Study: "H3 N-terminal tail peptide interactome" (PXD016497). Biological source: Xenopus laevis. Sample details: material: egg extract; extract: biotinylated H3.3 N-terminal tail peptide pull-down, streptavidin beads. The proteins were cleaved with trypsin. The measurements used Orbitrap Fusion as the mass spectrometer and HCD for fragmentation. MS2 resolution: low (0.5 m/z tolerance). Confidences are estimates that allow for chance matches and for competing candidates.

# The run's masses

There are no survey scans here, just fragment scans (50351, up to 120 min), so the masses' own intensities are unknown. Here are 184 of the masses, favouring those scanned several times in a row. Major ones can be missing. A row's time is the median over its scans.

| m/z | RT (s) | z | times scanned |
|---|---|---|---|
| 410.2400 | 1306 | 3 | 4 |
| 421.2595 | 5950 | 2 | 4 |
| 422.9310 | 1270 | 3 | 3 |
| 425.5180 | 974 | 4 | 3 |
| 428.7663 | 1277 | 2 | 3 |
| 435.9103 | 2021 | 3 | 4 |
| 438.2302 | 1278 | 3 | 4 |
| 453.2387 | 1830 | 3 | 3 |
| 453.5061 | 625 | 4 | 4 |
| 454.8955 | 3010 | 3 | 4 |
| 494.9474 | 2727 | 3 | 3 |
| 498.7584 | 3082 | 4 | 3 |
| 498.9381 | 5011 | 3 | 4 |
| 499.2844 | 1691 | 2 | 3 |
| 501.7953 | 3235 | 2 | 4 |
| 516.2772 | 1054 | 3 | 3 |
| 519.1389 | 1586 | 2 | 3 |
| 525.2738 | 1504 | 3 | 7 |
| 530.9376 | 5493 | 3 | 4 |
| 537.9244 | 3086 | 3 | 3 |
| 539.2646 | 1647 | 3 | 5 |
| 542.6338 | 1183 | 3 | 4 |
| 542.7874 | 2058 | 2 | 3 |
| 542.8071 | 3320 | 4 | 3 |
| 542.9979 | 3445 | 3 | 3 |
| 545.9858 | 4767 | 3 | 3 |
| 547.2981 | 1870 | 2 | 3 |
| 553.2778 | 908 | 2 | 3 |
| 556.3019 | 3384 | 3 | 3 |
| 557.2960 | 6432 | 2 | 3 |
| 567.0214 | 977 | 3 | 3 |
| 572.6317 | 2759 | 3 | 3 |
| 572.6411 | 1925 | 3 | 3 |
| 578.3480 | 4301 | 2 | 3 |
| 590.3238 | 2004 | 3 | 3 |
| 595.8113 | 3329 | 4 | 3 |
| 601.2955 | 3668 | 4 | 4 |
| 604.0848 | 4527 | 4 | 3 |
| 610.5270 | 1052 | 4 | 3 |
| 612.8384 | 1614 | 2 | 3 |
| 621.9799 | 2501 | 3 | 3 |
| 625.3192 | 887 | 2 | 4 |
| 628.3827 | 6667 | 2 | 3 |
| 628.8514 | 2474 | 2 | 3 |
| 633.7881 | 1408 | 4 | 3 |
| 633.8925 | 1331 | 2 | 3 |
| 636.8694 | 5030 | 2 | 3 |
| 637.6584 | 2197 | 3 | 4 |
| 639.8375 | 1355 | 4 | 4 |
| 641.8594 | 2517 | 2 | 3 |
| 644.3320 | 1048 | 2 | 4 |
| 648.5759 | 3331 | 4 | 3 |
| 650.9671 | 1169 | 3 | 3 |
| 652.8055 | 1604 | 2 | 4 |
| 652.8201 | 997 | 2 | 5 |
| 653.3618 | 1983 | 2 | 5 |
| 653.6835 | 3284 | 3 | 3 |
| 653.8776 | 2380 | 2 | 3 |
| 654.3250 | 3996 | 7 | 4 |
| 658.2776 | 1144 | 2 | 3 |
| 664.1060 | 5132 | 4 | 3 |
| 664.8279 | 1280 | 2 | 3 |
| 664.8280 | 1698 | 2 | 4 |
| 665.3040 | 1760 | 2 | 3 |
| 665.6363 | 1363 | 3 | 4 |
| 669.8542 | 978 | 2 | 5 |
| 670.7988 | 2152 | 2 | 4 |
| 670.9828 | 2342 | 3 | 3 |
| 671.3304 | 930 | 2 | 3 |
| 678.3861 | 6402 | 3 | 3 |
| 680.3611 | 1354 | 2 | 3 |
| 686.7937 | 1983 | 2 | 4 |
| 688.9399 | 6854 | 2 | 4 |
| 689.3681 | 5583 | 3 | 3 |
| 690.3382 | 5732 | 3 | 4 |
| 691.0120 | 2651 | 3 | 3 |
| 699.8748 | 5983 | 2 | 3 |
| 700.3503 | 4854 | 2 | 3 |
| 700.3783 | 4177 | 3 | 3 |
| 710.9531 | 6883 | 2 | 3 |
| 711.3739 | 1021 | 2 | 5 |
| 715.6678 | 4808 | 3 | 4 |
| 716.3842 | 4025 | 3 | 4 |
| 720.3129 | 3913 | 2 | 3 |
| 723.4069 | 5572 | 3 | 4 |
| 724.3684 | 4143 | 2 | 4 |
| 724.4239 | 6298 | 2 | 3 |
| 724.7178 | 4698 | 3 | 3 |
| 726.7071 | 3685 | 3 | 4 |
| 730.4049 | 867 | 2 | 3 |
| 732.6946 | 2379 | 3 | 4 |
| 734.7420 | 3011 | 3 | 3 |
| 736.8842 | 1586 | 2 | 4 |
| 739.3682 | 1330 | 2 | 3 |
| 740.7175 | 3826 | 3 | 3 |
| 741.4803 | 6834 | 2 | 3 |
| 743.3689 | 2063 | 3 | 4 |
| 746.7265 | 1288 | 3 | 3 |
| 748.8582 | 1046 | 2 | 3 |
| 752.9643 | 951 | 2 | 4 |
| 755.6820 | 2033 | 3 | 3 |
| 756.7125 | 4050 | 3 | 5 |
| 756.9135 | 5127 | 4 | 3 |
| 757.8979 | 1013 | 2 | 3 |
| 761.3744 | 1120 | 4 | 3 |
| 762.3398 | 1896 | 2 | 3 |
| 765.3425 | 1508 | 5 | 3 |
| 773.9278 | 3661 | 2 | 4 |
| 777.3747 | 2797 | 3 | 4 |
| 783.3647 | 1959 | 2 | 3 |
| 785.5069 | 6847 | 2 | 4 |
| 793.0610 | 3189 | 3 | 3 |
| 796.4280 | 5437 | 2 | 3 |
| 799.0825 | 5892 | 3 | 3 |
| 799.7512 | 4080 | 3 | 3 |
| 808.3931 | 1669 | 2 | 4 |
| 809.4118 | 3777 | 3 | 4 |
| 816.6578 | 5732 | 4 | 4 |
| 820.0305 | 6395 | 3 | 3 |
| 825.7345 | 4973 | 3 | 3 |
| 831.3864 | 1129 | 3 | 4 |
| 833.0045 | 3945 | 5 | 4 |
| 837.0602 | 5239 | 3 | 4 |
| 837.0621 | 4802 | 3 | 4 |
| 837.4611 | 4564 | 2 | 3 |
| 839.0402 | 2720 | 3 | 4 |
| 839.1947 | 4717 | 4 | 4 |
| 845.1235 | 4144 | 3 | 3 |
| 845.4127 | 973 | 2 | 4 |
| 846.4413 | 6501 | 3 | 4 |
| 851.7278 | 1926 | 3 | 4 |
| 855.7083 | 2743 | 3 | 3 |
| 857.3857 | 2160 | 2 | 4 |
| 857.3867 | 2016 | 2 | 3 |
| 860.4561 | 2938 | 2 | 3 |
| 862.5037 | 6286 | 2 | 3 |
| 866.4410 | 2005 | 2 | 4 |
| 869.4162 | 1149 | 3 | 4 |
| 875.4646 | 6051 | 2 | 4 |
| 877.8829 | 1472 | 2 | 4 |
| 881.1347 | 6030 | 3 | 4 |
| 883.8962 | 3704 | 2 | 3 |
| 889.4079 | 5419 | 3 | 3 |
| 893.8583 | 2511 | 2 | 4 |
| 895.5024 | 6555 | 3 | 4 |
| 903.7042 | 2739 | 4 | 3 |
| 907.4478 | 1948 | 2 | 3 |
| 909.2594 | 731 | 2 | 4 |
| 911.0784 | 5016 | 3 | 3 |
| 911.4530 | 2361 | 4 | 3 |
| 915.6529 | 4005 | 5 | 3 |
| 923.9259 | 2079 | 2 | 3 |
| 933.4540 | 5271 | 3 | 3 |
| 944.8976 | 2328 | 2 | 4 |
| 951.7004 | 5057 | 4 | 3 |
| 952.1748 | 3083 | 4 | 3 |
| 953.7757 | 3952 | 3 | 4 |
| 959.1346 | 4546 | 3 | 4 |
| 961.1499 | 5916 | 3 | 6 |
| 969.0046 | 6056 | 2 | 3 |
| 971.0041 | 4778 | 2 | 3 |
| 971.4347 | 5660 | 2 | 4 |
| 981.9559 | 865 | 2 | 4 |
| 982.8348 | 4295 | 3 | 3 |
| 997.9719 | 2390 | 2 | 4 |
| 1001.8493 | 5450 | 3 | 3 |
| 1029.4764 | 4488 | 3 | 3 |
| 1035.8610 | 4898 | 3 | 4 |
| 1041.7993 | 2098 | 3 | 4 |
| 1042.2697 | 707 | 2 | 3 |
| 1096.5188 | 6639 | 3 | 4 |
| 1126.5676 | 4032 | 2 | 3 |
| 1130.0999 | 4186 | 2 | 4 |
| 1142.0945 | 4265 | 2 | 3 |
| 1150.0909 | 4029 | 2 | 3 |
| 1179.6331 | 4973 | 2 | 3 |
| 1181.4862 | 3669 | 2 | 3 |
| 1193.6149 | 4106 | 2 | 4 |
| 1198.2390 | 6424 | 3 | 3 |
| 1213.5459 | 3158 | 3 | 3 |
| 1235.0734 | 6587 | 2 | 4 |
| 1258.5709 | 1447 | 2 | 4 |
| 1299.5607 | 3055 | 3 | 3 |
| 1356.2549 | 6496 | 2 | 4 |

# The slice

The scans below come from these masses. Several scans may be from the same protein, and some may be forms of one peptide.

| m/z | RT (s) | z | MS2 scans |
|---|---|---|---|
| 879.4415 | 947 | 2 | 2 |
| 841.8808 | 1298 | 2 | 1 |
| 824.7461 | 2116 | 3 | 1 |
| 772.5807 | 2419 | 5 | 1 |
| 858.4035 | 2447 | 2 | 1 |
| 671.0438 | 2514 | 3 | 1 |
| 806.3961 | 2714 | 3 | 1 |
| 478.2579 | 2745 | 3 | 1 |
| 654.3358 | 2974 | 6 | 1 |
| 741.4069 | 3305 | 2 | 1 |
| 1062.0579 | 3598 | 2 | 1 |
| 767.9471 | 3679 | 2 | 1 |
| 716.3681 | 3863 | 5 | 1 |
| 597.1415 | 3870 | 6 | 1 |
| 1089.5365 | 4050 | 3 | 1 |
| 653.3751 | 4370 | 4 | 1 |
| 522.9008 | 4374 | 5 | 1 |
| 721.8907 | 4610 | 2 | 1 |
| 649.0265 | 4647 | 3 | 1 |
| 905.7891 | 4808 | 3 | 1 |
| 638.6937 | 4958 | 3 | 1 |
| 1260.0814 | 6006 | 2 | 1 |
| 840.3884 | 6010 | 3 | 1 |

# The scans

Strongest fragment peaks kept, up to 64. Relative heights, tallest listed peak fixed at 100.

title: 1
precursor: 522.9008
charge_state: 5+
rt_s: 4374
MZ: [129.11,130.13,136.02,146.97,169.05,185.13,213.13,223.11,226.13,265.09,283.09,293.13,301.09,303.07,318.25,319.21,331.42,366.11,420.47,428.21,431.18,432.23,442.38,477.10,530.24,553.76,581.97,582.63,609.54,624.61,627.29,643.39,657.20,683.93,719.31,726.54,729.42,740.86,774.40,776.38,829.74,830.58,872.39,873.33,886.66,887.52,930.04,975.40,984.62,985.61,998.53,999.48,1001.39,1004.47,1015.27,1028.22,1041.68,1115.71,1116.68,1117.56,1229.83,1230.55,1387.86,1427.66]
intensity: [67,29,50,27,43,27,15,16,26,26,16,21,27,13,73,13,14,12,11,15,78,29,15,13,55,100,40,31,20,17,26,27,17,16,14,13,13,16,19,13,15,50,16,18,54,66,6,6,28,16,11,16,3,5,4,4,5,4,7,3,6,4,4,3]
Match: YELHNLLDKPQLHGIPVLVLGNK 99%
Protein: MGC114718 protein (arl10b.L, Q52KX1)
What each peak is: 129.11 (y1-H2O) | 136.02 (immonium Y) | 146.97 (y1) | 265.09 (a2) | 293.13 (b2) | 301.09 (y3-NH3) | 318.25 (y3) | 431.18 (y4) | 432.23 (y4 isotope) | 442.38 (b7++) | 477.10 (y9++) | 530.24 (y5) | 553.76 (b14+++) | 643.39 (y6) | 657.20 (b5) | 829.74 (b14++) | 886.66 (b15++) | 975.40 (b17-H2O++) | 984.62 (b17++) | 998.53 (b8) | 1387.86 (y13)

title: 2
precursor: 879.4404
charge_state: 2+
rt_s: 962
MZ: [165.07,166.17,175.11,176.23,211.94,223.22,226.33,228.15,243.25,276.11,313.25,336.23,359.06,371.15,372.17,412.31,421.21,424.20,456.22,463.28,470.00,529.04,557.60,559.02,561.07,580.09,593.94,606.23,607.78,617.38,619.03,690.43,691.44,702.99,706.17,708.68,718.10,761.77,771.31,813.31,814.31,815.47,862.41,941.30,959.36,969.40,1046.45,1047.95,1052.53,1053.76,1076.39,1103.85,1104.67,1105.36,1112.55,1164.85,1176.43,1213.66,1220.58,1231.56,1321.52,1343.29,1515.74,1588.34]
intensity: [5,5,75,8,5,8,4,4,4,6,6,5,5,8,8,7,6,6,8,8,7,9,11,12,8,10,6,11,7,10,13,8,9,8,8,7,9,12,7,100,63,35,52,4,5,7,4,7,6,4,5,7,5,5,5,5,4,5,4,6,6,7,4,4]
Match: EISFAYEVLSNSDKR 90%
Protein: DnaJ homolog subfamily A member 2 (dnaja2.L, Q7ZWL4)
What each peak is: 175.11 (y1) | 243.25 (b2) | 606.23 (y10++) | 619.03 (y5) | 706.17 (y6) | 1052.53 (b9) | 1515.74 (y13)

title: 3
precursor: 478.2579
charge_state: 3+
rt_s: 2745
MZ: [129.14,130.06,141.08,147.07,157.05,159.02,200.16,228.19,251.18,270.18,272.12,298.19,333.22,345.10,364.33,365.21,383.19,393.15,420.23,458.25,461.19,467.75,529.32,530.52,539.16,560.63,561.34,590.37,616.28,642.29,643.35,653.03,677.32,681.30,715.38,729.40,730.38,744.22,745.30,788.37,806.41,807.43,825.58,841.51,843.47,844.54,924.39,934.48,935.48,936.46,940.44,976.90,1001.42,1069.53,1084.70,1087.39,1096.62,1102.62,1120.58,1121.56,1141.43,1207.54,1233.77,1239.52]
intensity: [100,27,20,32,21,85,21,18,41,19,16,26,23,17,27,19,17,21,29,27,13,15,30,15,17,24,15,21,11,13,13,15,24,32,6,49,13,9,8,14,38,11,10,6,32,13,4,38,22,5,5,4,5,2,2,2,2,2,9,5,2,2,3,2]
Match: AGALWKESGLSWK 99%
Protein: Eukaryotic Translation initiation factor 4 gamma 1 isoform X1 (eif4g1.L, A0A8J0V8H5)
What each peak is: 129.14 (b2 or y1-H2O) | 147.07 (y1) | 159.02 (immonium W) | 200.16 (b3) | 333.22 (y2) | 420.23 (y3) | 467.75 (y8++) | 560.63 (y9++) | 590.37 (y5) | 653.03 (y11++) | 677.32 (y6) | 681.30 (y12++) | 788.37 (y7-H2O) | 806.41 (y7) | 807.43 (y7 isotope) | 843.47 (b8) | 844.54 (b8 isotope) | 934.48 (y8) | 935.48 (y8 isotope) | 1120.58 (y9) | 1121.56 (y9 isotope) | 1233.77 (y10)

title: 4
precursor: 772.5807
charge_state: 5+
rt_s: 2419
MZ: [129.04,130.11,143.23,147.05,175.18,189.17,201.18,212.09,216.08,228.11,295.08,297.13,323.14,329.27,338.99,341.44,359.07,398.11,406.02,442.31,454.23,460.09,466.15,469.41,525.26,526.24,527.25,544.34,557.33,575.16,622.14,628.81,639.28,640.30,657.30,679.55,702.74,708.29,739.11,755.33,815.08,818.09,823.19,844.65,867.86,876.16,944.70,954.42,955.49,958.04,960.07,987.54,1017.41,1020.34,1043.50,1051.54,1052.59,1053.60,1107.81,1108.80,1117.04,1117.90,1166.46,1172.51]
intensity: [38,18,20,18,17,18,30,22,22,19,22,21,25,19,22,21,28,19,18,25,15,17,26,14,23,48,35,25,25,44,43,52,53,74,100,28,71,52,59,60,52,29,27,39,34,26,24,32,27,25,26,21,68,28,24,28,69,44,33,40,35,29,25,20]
Match: TSSTPTPPQSTVGSAEVQAN(deam)GESVHHVTVVVRPDDGSK 35%; else anything else 65%
Protein: a variant or close relative of Eukaryotic Translation initiation factor 4 gamma 1 isoform X1 (eif4g1.L, A0A8J0V8H5), if the peptide is right
What each peak is: 129.04 (y1-H2O) | 147.05 (y1) | 189.17 (b2) | 216.08 (y2-H2O) | 359.07 (b4-H2O) | 406.02 (y4) | 557.33 (b6-H2O) | 575.16 (b6) | 823.19 (y15++) | 844.65 (y24+++) | 1017.41 (y19++) | 1052.59 (y20++) | 1117.04 (y21++) | 1166.46 (y22++ or b12-H2O) | 1172.51 (y11)

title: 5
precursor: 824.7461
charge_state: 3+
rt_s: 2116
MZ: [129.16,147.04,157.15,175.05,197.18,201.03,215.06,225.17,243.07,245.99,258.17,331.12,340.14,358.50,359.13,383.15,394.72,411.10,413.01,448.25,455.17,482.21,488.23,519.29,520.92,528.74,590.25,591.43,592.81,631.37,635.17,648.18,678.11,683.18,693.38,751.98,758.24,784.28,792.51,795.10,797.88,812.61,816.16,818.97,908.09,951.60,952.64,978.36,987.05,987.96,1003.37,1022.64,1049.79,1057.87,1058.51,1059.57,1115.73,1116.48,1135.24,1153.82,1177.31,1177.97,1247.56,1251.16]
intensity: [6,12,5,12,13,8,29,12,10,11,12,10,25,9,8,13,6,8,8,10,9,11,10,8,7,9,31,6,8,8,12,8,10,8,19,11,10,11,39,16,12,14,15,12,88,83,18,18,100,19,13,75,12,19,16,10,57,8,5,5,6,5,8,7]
Match: ELDAAASPEEKTRLNEELTEAR 90%
Protein: Eukaryotic Translation initiation factor 4 gamma 1 isoform X1 (eif4g1.L, A0A8J0V8H5)
What each peak is: 157.15 (y1-H2O) | 175.05 (y1) | 215.06 (a2 or b4++) | 225.17 (b2-H2O) | 243.07 (b2) | 245.99 (y2) | 340.14 (b3-H2O) | 411.10 (b4-H2O) | 482.21 (b5-H2O) | 795.10 (y13++) | 818.97 (prec-H2O+++) | 908.09 (y15++) | 951.60 (y16++) | 987.05 (y17++) | 1022.64 (y18++) | 1049.79 (b19++) | 1057.87 (y19++) | 1115.73 (y20++)

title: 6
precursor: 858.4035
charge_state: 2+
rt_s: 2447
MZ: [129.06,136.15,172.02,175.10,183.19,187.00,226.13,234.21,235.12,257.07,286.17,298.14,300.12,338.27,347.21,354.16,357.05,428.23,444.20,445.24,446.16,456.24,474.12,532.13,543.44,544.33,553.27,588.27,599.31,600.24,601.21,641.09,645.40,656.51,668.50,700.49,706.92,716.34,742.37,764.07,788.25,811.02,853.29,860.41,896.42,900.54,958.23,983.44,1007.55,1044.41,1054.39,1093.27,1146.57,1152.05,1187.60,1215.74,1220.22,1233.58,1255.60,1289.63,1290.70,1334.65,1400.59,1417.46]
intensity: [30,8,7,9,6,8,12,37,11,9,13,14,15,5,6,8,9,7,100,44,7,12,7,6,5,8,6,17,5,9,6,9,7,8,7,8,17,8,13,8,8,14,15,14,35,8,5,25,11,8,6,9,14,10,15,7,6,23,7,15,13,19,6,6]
Match: GNQQGDDGWNTVPISK 99%
Protein: Eukaryotic Translation initiation factor 4 gamma 1 isoform X1 (eif4g1.L, A0A8J0V8H5)
What each peak is: 129.06 (y1-H2O) | 172.02 (b2) | 234.21 (y2) | 300.12 (b3) | 347.21 (y3) | 428.23 (b4) | 444.20 (y4) | 543.44 (y5) | 600.24 (b6) | 764.07 (y14-H2O++) | 958.23 (b9) | 983.44 (y9-H2O) | 1044.41 (a10) | 1054.39 (b10-H2O) | 1255.60 (b12-NH3)

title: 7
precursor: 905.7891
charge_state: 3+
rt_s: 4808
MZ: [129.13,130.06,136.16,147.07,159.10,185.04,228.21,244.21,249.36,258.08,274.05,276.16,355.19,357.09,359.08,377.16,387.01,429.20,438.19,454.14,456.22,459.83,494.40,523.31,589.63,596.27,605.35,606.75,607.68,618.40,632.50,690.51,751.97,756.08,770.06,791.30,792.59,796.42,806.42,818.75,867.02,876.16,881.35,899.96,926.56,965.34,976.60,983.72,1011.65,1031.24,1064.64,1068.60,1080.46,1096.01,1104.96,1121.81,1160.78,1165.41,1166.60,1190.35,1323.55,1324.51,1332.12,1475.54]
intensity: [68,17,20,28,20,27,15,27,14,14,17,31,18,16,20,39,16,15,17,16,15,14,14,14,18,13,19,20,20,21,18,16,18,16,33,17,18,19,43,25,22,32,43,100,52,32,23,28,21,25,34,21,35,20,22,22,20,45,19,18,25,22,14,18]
Match: ESGLSWKEFLSKDQDINTFITEK 99%
Protein: Eukaryotic Translation initiation factor 4 gamma 1 isoform X1 (eif4g1.L, A0A8J0V8H5)
What each peak is: 129.13 (y1-H2O) | 147.07 (y1) | 159.10 (immonium W) | 258.08 (y2-H2O) | 274.05 (b3) | 276.16 (y2) | 359.08 (y3-H2O or a4) | 377.16 (y3) | 387.01 (b4) | 456.22 (b5-H2O) | 589.63 (b10++) | 770.06 (y13++) | 818.75 (b14++) | 867.02 (b15-H2O++) | 876.16 (b15++) | 965.34 (y8) | 1064.64 (b9) | 1080.46 (y9) | 1121.81 (y18++) | 1165.41 (y19++) | 1323.55 (y11) | 1324.51 (y11 isotope)

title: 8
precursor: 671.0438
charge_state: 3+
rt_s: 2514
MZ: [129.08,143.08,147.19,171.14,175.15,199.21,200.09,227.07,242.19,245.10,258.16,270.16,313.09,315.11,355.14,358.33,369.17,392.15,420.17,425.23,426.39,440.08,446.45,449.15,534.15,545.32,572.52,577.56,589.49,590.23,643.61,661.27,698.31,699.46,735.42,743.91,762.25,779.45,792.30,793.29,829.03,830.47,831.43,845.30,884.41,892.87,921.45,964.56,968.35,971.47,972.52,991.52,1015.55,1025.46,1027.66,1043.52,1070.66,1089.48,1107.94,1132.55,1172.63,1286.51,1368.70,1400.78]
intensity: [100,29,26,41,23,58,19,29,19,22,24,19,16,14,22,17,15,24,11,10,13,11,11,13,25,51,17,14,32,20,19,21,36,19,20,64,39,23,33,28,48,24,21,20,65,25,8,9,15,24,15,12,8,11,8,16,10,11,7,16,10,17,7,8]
Match: IIQAVSLNENVQLNKAEK 99%
Protein: a variant or close relative of Eukaryotic Translation initiation factor 4 gamma 1 isoform X1 (eif4g1.L, A0A8J0V8H5)
What each peak is: 129.08 (y1-H2O) | 147.19 (y1) | 199.21 (a2) | 227.07 (b2) | 258.16 (y2-H2O) | 355.14 (b3) | 426.39 (b4) | 589.49 (y5) | 743.91 (y13++) | 829.03 (y15++) | 830.47 (y7) | 892.87 (y16++) | 968.35 (b9) | 1043.52 (y9) | 1172.63 (y10) | 1286.51 (y11)

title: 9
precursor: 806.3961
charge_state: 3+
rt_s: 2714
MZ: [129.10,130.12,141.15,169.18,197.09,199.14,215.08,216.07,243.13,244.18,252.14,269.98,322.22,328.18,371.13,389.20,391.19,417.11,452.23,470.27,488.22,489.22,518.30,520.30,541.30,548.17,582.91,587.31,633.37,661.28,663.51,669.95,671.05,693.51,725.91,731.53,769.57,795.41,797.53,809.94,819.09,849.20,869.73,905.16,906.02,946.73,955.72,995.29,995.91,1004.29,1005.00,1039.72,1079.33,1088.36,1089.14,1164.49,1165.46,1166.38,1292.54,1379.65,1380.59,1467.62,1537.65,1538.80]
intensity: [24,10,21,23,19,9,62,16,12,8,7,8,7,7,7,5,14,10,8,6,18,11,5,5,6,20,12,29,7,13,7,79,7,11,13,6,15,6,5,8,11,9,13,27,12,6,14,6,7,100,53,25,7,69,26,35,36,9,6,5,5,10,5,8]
Match: EIPAPTATVASSKPSMSEDELEK 99%
Protein: Eukaryotic Translation initiation factor 4 gamma 1 isoform X1 (eif4g1.L, A0A8J0V8H5)
What each peak is: 129.10 (y1-H2O) | 215.08 (a2) | 243.13 (b2) | 322.22 (b3-H2O) | 371.13 (y3-H2O) | 389.20 (y3) | 391.19 (b8++) | 518.30 (y4) | 582.91 (y10++) | 633.37 (y5) | 669.95 (y19+++) | 693.51 (y20+++) | 725.91 (y21+++) | 769.57 (y14++) | 809.94 (y15-H2O++) | 819.09 (y15++) | 849.20 (y7) | 869.73 (y16++) | 905.16 (y17++) | 955.72 (y18++) | 1004.29 (y19++) | 1039.72 (y20++) | 1088.36 (y21++) | 1164.49 (y10) | 1292.54 (y11) | 1379.65 (y12) | 1380.59 (y12 isotope) | 1537.65 (y14)

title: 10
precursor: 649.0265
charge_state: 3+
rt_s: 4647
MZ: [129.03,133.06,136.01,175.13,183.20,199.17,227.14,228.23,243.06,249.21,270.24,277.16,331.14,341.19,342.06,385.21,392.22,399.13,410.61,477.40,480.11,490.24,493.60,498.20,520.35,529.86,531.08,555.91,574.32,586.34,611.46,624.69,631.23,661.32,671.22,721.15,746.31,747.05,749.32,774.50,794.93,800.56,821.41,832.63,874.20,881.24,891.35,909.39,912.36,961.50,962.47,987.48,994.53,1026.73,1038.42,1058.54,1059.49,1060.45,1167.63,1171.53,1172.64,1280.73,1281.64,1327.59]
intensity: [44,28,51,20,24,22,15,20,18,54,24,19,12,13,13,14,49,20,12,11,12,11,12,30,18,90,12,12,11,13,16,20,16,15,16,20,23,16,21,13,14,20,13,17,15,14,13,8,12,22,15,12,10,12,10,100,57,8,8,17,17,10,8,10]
Match: LYDILGVLPGASENDLKK 90%
Protein: a variant or close relative of DnaJ homolog subfamily A member 2 (dnaja2.L, Q7ZWL4)
What each peak is: 129.03 (y1-H2O) | 136.01 (immonium Y) | 249.21 (a2) | 277.16 (b2) | 392.22 (b3) | 529.86 (y10++) | 586.34 (y11++) | 611.46 (y17+++) | 721.15 (y14++) | 746.31 (y6) | 774.50 (b7) | 961.50 (y9) | 962.47 (y9 isotope) | 1058.54 (y10) | 1059.49 (y10 isotope) | 1171.53 (y11) | 1327.59 (y13)

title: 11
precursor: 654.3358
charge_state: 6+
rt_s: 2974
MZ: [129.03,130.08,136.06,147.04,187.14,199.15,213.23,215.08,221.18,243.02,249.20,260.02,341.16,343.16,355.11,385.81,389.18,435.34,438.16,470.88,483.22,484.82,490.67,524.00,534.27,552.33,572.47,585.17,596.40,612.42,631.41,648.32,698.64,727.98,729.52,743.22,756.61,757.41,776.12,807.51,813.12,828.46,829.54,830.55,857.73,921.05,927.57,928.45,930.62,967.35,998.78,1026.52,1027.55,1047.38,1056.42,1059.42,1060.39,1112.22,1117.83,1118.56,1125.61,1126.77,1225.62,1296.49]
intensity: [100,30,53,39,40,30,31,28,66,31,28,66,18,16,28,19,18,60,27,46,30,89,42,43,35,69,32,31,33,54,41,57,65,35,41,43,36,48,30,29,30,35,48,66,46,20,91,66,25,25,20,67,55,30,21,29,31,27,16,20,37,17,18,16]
Match: MQQENMKPQEQLTLEPYERDHAVVVGIYRPPPK 99%
Protein: rRNA 2'-O-methyltransferase fibrillarin (fbl.L, A0A8J0T448)
What each peak is: 129.03 (y1-H2O) | 136.06 (immonium Y) | 147.04 (y1) | 260.02 (b2) | 341.16 (y3) | 438.16 (y4) | 631.41 (b5) | 698.64 (y18+++) | 757.41 (y6) | 813.12 (y21+++) | 830.55 (b20+++) | 927.57 (y8) | 928.45 (y8 isotope) | 998.78 (y17++) | 1026.52 (y9) | 1027.55 (y9 isotope) | 1047.38 (y18++) | 1125.61 (y10) | 1126.77 (y10 isotope)

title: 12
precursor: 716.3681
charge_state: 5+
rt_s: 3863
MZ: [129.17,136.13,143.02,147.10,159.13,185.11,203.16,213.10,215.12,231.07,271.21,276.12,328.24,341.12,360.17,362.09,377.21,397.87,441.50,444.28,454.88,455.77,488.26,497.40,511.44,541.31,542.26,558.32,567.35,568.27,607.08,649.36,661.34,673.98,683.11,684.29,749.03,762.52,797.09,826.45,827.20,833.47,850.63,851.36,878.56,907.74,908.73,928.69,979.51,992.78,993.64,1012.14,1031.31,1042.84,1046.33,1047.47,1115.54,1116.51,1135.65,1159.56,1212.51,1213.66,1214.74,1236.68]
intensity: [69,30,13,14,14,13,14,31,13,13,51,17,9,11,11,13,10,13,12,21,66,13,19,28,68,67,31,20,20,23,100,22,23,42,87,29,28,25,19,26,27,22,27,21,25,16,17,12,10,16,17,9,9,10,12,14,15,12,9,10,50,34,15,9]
Match: LEEERHNLITEMVGLNPDFKPPADYKPPATR 99%
Protein: Branchpoint-bridging protein (XELAEV_18024162mg, A0A974CX82)
What each peak is: 136.13 (immonium Y) | 215.12 (a2) | 271.21 (y5++) | 276.12 (y2) | 397.87 (b6++) | 444.28 (y4) | 454.88 (b7++) | 511.44 (b8++) | 541.31 (y5) | 542.26 (y5 isotope) | 558.32 (y10++) | 607.08 (y11++) | 683.11 (b11++) | 826.45 (b14++) | 850.63 (y15++) | 907.74 (y16++) | 979.51 (b17-H2O++) | 992.78 (y18++) | 1046.33 (b18++) | 1115.54 (y10) | 1116.51 (y10 isotope) | 1212.51 (y11) | 1213.66 (y11 isotope)

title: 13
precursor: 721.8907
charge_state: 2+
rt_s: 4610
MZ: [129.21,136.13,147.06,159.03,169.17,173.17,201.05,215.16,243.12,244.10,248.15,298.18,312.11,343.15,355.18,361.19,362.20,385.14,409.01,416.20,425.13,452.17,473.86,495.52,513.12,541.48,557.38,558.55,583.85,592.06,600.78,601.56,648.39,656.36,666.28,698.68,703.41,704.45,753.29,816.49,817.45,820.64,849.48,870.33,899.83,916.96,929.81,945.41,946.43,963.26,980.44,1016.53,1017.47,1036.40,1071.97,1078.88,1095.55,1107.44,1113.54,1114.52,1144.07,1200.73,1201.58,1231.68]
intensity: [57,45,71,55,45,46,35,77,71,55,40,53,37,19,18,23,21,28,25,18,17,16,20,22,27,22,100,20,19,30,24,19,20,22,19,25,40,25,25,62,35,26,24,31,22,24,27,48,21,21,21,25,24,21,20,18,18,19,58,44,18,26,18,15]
Match: ELSPAELDNILTK 99%
Protein: Eukaryotic Translation initiation factor 4 gamma 1 isoform X1 (eif4g1.L, A0A8J0V8H5)
What each peak is: 147.06 (y1) | 215.16 (a2) | 243.12 (b2) | 248.15 (y2) | 312.11 (b3-H2O) | 343.15 (y3-H2O or y6-H2O++) | 361.19 (y3) | 557.38 (y10++) | 600.78 (y11++) | 703.41 (y6) | 816.49 (y7) | 817.45 (y7 isotope) | 945.41 (y8) | 946.43 (y8 isotope) | 1016.53 (y9) | 1095.55 (y10-H2O) | 1113.54 (y10) | 1114.52 (y10 isotope) | 1200.73 (y11) | 1201.58 (y11 isotope)

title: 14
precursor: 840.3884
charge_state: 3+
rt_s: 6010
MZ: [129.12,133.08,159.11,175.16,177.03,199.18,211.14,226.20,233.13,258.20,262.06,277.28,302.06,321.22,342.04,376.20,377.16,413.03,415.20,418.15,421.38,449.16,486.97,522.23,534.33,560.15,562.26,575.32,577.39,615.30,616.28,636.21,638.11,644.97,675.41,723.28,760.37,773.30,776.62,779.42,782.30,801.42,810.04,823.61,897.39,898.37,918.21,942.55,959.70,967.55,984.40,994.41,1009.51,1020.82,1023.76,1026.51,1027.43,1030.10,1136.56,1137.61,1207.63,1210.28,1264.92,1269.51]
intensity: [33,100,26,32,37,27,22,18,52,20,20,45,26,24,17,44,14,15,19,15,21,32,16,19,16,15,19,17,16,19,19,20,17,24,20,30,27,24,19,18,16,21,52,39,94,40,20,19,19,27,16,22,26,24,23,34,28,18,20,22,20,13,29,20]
Match: IFDWIEANFNDQESSSNTFVR 99%
Protein: Eukaryotic Translation initiation factor 4 gamma 1 isoform X1 (eif4g1.L, A0A8J0V8H5)
What each peak is: 159.11 (immonium W) | 175.16 (y1) | 211.14 (y3++) | 233.13 (a2) | 376.20 (b3) | 377.16 (b3 isotope) | 421.38 (y3) | 449.16 (y8++) | 522.23 (y4) | 562.26 (b4) | 636.21 (y5) | 675.41 (b5) | 723.28 (y6) | 897.39 (y8) | 898.37 (y8 isotope) | 942.55 (b16++) | 1026.51 (y9) | 1027.43 (y9 isotope) | 1136.56 (b9) | 1269.51 (y11)

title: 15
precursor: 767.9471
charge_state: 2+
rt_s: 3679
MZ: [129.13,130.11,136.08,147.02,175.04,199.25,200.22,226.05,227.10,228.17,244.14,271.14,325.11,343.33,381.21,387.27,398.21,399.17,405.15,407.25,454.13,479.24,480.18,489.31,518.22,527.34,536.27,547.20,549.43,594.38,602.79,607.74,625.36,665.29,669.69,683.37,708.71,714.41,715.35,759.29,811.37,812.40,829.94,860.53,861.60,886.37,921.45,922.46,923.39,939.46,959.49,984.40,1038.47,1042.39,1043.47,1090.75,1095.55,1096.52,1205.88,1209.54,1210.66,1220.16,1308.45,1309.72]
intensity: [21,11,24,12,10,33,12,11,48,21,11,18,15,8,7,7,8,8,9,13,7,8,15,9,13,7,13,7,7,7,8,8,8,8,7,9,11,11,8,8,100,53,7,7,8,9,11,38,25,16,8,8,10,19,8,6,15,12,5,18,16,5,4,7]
Match: LLVNGVQPPVIEEK 99%
Protein: Arginine--tRNA ligase, cytoplasmic (rars1.S, A0A1L8GVE9)
What each peak is: 129.13 (y1-H2O) | 147.02 (y1) | 199.25 (a2) | 227.10 (b2) | 387.27 (y3-H2O) | 405.15 (y3) | 479.24 (b5-H2O) | 480.18 (b5-NH3) | 518.22 (y4) | 714.41 (y6) | 811.37 (y7) | 812.40 (y7 isotope) | 921.45 (y8-H2O) | 922.46 (y8-NH3) | 923.39 (y8-NH3 isotope) | 939.46 (y8) | 1038.47 (y9) | 1095.55 (y10) | 1096.52 (y10 isotope) | 1209.54 (y11) | 1210.66 (y11 isotope)

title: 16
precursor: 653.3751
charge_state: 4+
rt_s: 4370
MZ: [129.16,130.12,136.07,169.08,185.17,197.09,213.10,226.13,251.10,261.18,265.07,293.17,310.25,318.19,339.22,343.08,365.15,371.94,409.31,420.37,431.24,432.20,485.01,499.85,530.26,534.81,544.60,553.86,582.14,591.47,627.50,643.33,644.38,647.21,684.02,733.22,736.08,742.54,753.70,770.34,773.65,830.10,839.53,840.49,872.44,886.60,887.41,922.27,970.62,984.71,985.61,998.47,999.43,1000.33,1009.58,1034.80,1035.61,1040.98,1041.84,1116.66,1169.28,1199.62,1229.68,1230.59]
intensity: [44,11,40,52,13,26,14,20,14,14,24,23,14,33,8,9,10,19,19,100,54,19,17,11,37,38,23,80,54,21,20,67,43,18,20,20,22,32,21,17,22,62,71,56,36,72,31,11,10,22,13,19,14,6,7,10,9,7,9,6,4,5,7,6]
Same neutral mass as scan 1, at another charge and at about the same time. Recurring here: that scan's b14++, b14+++, b15++, b17++, y3, y4, y5 and y6.
Match: YELHNLLDKPQLHGIPVLVLGNK 99%
Protein: MGC114718 protein (arl10b.L, Q52KX1)
What each peak is: 129.16 (y1-H2O) | 136.07 (immonium Y) | 261.18 (y2) | 265.07 (a2) | 293.17 (b2) | 318.19 (y3) | 371.94 (y7++) | 420.37 (y8++) | 431.24 (y4) | 432.20 (y4 isotope) | 499.85 (b8++) | 530.26 (y5) | 534.81 (b13+++) | 553.86 (b14+++) | 591.47 (b15+++) | 643.33 (y6) | 733.22 (b12++) | 736.08 (y20+++) | 742.54 (y7) | 770.34 (b6) | 773.65 (y21+++) | 830.10 (b14++) | 839.53 (y8) | 886.60 (b15++) | 984.71 (b17++) | 998.47 (b8) | 999.43 (b8 isotope) | 1009.58 (y10) | 1034.80 (y19++) | 1040.98 (b18++)

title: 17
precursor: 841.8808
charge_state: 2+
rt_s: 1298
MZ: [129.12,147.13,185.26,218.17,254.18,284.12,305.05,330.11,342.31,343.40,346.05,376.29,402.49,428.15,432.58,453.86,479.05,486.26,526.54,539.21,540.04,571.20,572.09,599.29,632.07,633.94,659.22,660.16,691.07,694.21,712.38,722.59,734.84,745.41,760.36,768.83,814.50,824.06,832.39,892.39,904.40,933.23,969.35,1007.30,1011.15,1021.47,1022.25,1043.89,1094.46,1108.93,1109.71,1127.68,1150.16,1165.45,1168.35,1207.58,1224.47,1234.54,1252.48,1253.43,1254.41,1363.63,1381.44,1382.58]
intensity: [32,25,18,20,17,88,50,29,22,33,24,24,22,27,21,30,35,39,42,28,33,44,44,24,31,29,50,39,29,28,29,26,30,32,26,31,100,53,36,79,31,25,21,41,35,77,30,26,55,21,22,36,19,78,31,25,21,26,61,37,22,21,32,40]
Match: STLESGSEGLCDQASAK 99%
Protein: Lipopolysaccharide-responsive and beige-like anchor protein (lrba.L, A0A974DZF4)
What each peak is: 129.12 (y1-H2O) | 147.13 (y1) | 218.17 (y2) | 284.12 (b3-H2O) | 305.05 (y3) | 376.29 (y4) | 892.39 (y9) | 1021.47 (y10) | 1165.45 (y12) | 1234.54 (y13-H2O) | 1252.48 (y13) | 1253.43 (y13 isotope) | 1381.44 (y14)

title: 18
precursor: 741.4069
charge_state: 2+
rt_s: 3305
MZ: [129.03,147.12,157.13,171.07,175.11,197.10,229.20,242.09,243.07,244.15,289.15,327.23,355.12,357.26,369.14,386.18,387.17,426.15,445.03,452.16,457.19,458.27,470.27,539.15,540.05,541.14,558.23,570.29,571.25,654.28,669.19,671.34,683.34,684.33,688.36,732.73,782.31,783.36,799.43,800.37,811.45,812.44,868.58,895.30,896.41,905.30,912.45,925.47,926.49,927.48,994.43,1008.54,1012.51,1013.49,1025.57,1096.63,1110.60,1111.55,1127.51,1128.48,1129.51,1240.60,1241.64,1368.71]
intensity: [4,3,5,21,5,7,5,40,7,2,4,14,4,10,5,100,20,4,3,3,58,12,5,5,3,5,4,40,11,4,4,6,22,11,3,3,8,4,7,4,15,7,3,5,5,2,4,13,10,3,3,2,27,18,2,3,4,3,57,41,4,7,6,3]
Match: LGAIDSNQLLAPGGR 99%
Protein: Eukaryotic Translation initiation factor 4 gamma 1 isoform X1 (eif4g1.L, A0A8J0V8H5)
What each peak is: 157.13 (y1-H2O) | 171.07 (b2) | 175.11 (y1) | 242.09 (b3) | 289.15 (y3) | 327.23 (a4) | 355.12 (b4) | 369.14 (y4-NH3) | 386.18 (y4) | 387.17 (y4 isotope) | 452.16 (b5-H2O) | 457.19 (y5) | 458.27 (y5 isotope) | 470.27 (b5) | 539.15 (b6-H2O) | 570.29 (y6) | 571.25 (y6 isotope) | 654.28 (b7-NH3) | 671.34 (b7) | 683.34 (y7) | 684.33 (y7 isotope) | 782.31 (b8-NH3) | 783.36 (b8-NH3 isotope) | 799.43 (b8) | 800.37 (b8 isotope) | 811.45 (y8) | 812.44 (y8 isotope) | 912.45 (b9) | 925.47 (y9) | 994.43 (y10-H2O) | 1008.54 (b10-NH3) | 1012.51 (y10) | 1013.49 (y10 isotope) | 1025.57 (b10) | 1096.63 (b11) | 1110.60 (y11-NH3) | 1111.55 (y11-NH3 isotope) | 1127.51 (y11) | 1128.48 (y11 isotope) | 1240.60 (y12) | 1241.64 (y12 isotope) | 1368.71 (y14)

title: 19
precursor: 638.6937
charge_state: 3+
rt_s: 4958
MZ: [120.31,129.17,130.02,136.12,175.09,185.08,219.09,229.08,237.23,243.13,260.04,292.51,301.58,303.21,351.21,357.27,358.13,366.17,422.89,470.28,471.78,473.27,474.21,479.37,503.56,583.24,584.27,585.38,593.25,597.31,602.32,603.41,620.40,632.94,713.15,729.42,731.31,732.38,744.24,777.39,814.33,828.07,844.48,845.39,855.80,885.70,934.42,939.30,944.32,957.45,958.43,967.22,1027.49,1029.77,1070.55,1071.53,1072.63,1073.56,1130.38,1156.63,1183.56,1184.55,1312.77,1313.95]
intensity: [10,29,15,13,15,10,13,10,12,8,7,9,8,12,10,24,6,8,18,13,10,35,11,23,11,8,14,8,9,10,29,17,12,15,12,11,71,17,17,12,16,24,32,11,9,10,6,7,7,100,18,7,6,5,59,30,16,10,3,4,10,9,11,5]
Match: SGDTVRLIDLLEEGLKR 99%
Protein: Arginine--tRNA ligase, cytoplasmic (rars1.S, A0A1L8GVE9)
What each peak is: 175.09 (y1) | 237.23 (y4++) | 260.04 (b3) | 301.58 (y5++) | 303.21 (y2) | 366.17 (y6++) | 422.89 (y7++) | 470.28 (b9-H2O++ or y8-H2O++) | 473.27 (y4) | 474.21 (y4 isotope) | 479.37 (y8++ or b9++) | 584.27 (y5-H2O or y10-H2O++) | 593.25 (y10++) | 602.32 (y5) | 632.94 (prec-H2O+++) | 729.42 (b7) | 731.31 (y6) | 732.38 (y6 isotope) | 777.39 (y13++) | 828.07 (y14++) | 844.48 (y7) | 845.39 (y7 isotope) | 885.70 (y15++) | 957.45 (b9 or y8) | 1070.55 (b10) | 1071.53 (b10 isotope) | 1183.56 (b11) | 1184.55 (b11 isotope) | 1312.77 (b12) | 1313.95 (b12 isotope)

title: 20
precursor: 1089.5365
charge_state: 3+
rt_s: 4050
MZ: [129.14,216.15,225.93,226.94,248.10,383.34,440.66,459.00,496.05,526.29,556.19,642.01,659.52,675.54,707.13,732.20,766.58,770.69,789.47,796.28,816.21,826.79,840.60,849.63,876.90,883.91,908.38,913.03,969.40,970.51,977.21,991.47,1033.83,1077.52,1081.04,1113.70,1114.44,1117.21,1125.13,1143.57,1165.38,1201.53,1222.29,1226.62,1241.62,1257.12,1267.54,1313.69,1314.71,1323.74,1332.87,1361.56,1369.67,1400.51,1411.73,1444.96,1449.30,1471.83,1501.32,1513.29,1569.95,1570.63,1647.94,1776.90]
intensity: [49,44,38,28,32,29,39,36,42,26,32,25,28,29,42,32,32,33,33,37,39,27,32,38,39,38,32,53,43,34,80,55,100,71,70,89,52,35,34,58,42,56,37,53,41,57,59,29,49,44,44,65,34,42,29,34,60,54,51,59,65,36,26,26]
Match: KLEYTTGDETETPCQKELSPAELDNILTK 90%
Protein: Eukaryotic Translation initiation factor 4 gamma 1 isoform X1 (eif4g1.L, A0A8J0V8H5)
What each peak is: 129.14 (y1-H2O) | 248.10 (y2) | 908.38 (b8) | 913.03 (b16++) | 1033.83 (b18++) | 1077.52 (b19++) | 1113.70 (y10) | 1267.54 (b11) | 1313.69 (y12) | 1513.29 (y27++) | 1569.95 (y28++)

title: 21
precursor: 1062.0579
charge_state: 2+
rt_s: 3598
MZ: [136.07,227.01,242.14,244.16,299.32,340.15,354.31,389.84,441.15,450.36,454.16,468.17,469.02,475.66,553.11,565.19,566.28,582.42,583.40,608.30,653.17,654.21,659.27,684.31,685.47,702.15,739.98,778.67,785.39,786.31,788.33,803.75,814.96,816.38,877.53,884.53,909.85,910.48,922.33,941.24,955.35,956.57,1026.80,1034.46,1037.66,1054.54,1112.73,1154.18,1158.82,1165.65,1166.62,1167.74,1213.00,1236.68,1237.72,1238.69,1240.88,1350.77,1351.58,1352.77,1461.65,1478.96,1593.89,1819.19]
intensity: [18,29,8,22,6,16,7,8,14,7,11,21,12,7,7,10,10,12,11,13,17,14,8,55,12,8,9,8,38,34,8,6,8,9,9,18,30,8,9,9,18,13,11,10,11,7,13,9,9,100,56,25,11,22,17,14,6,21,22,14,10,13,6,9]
Match: AAYPELQNAPLAVTPSQQPK 99%
Protein: Arginine--tRNA ligase, cytoplasmic (rars1.S, A0A1L8GVE9)
What each peak is: 136.07 (immonium Y) | 244.16 (y2) | 354.31 (y3-H2O) | 684.31 (y6) | 685.47 (y6 isotope) | 739.98 (y14++) | 785.39 (y7) | 884.53 (y8) | 1026.80 (y19++) | 1165.65 (y11) | 1166.62 (y11 isotope) | 1236.68 (y12) | 1237.72 (y12 isotope) | 1350.77 (y13) | 1351.58 (y13 isotope) | 1478.96 (y14)

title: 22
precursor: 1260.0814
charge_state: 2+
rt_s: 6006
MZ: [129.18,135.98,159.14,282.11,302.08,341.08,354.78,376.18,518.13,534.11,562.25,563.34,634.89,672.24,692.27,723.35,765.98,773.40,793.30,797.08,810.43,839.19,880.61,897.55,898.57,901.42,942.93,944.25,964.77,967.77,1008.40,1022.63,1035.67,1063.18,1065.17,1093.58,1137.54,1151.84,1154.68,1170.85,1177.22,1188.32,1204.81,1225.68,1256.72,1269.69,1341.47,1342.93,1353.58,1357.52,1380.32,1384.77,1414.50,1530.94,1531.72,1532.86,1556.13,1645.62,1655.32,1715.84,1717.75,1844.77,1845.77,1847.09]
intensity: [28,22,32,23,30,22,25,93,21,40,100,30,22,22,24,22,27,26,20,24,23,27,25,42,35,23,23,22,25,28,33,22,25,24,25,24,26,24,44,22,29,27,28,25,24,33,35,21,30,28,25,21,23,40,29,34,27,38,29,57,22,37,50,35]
Same neutral mass as scan 14, at another charge and at about the same time. The peaks in common include scan 14's b3, b4, y6, y8 and y11.
Match: IFDWIEANFNDQESSSNTFVR 99%
Protein: Eukaryotic Translation initiation factor 4 gamma 1 isoform X1 (eif4g1.L, A0A8J0V8H5)
What each peak is: 159.14 (immonium W) | 376.18 (b3) | 562.25 (b4) | 563.34 (b4 isotope) | 692.27 (y12++) | 723.35 (y6) | 765.98 (y13++) | 810.43 (y7) | 880.61 (y8-NH3) | 897.55 (y8) | 1137.54 (y10-NH3) | 1154.68 (y10) | 1269.69 (y11) | 1530.94 (y13) | 1715.84 (y15) | 1844.77 (y16) | 1845.77 (y16 isotope)

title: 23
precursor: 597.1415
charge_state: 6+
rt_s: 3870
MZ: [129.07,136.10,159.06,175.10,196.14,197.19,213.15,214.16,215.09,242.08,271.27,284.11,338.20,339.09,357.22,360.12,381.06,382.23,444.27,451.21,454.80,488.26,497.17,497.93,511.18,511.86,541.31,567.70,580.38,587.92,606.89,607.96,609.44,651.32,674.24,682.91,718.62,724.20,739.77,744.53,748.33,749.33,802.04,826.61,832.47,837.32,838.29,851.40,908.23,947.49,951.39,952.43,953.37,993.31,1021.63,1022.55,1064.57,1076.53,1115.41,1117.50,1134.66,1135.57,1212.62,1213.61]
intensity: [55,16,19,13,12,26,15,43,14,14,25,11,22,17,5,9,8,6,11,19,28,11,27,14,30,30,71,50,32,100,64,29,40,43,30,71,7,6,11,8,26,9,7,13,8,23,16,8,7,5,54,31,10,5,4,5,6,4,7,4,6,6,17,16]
The same neutral mass as scan 12, in a different charge state and at about the same time. The peaks in common include scan 12's b11++, b14++, y4, y5, y5++, y10, y11 and y11++.
Match: LEEERHNLITEMVGLNPDFKPPADYKPPATR 99%
Protein: Branchpoint-bridging protein (XELAEV_18024162mg, A0A974CX82)
What each peak is: 136.10 (immonium Y) | 175.10 (y1) | 271.27 (y5++) | 444.27 (y4) | 454.80 (b7++) | 511.18 (b8++) | 541.31 (y5) | 567.70 (b9++ or y15+++) | 606.89 (y11++) | 682.91 (b11++) | 744.53 (y13++) | 748.33 (b12++) | 802.04 (y14++) | 826.61 (b14++) | 832.47 (y7) | 908.23 (b7) | 947.49 (y8) | 1021.63 (b8) | 1115.41 (y10) | 1117.50 (b9-NH3) | 1134.66 (b9) | 1135.57 (b9 isotope) | 1212.62 (y11) | 1213.61 (y11 isotope)

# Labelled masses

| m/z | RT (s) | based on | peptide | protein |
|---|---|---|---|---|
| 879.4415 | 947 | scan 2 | EISFAYEVLSNSDKR | dnaja2.L |
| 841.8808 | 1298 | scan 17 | STLESGSEGLCDQASAK | lrba.L |
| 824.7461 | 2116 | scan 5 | ELDAAASPEEKTRLNEELTEAR | eif4g1.L |
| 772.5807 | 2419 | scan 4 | TSSTPTPPQSTVGSAEVQAN(deam)GESVHHVTVVVRPDDGSK (only a guess) | a variant or close relative of eif4g1.L, if the peptide is right |
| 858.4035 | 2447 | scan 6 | GNQQGDDGWNTVPISK | eif4g1.L |
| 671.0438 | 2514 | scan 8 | IIQAVSLNENVQLNKAEK | a variant or close relative of eif4g1.L |
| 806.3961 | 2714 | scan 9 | EIPAPTATVASSKPSMSEDELEK | eif4g1.L |
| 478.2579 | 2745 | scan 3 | AGALWKESGLSWK | eif4g1.L |
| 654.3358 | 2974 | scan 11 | MQQENMKPQEQLTLEPYERDHAVVVGIYRPPPK | fbl.L |
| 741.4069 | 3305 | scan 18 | LGAIDSNQLLAPGGR | eif4g1.L |
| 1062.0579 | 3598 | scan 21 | AAYPELQNAPLAVTPSQQPK | rars1.S |
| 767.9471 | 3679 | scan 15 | LLVNGVQPPVIEEK | rars1.S |
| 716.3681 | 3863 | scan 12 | LEEERHNLITEMVGLNPDFKPPADYKPPATR | Branchpoint-bridging protein (A0A974CX82) |
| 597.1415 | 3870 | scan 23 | LEEERHNLITEMVGLNPDFKPPADYKPPATR | Branchpoint-bridging protein (A0A974CX82) |
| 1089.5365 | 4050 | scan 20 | KLEYTTGDETETPCQKELSPAELDNILTK | eif4g1.L |
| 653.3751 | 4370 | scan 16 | YELHNLLDKPQLHGIPVLVLGNK | arl10b.L |
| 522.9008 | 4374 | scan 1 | YELHNLLDKPQLHGIPVLVLGNK | arl10b.L |
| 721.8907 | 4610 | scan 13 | ELSPAELDNILTK | eif4g1.L |
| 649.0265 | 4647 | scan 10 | LYDILGVLPGASENDLKK | a variant or close relative of dnaja2.L |
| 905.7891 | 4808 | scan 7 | ESGLSWKEFLSKDQDINTFITEK | eif4g1.L |
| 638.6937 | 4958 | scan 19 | SGDTVRLIDLLEEGLKR | rars1.S |
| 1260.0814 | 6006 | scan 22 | IFDWIEANFNDQESSSNTFVR | eif4g1.L |
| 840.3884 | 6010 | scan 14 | IFDWIEANFNDQESSSNTFVR | eif4g1.L |

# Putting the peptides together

- Scans 2 and 10: 2 peptides of DnaJ homolog subfamily A member 2 (dnaja2.L, Q7ZWL4) or of its close relatives.
- Scans 3, 5, 6, 7, 8, 9, 13, 14, 18, 20 and 22: 10 peptides of Eukaryotic Translation initiation factor 4 gamma 1 isoform X1 (eif4g1.L, A0A8J0V8H5) or of its close relatives. Scan 4 may belong here too.
- Scans 15, 19 and 21: 3 peptides of Arginine--tRNA ligase, cytoplasmic (rars1.S, A0A1L8GVE9). These scans cover residues 90-109, 178-191 and 456-472 of its 660 residues.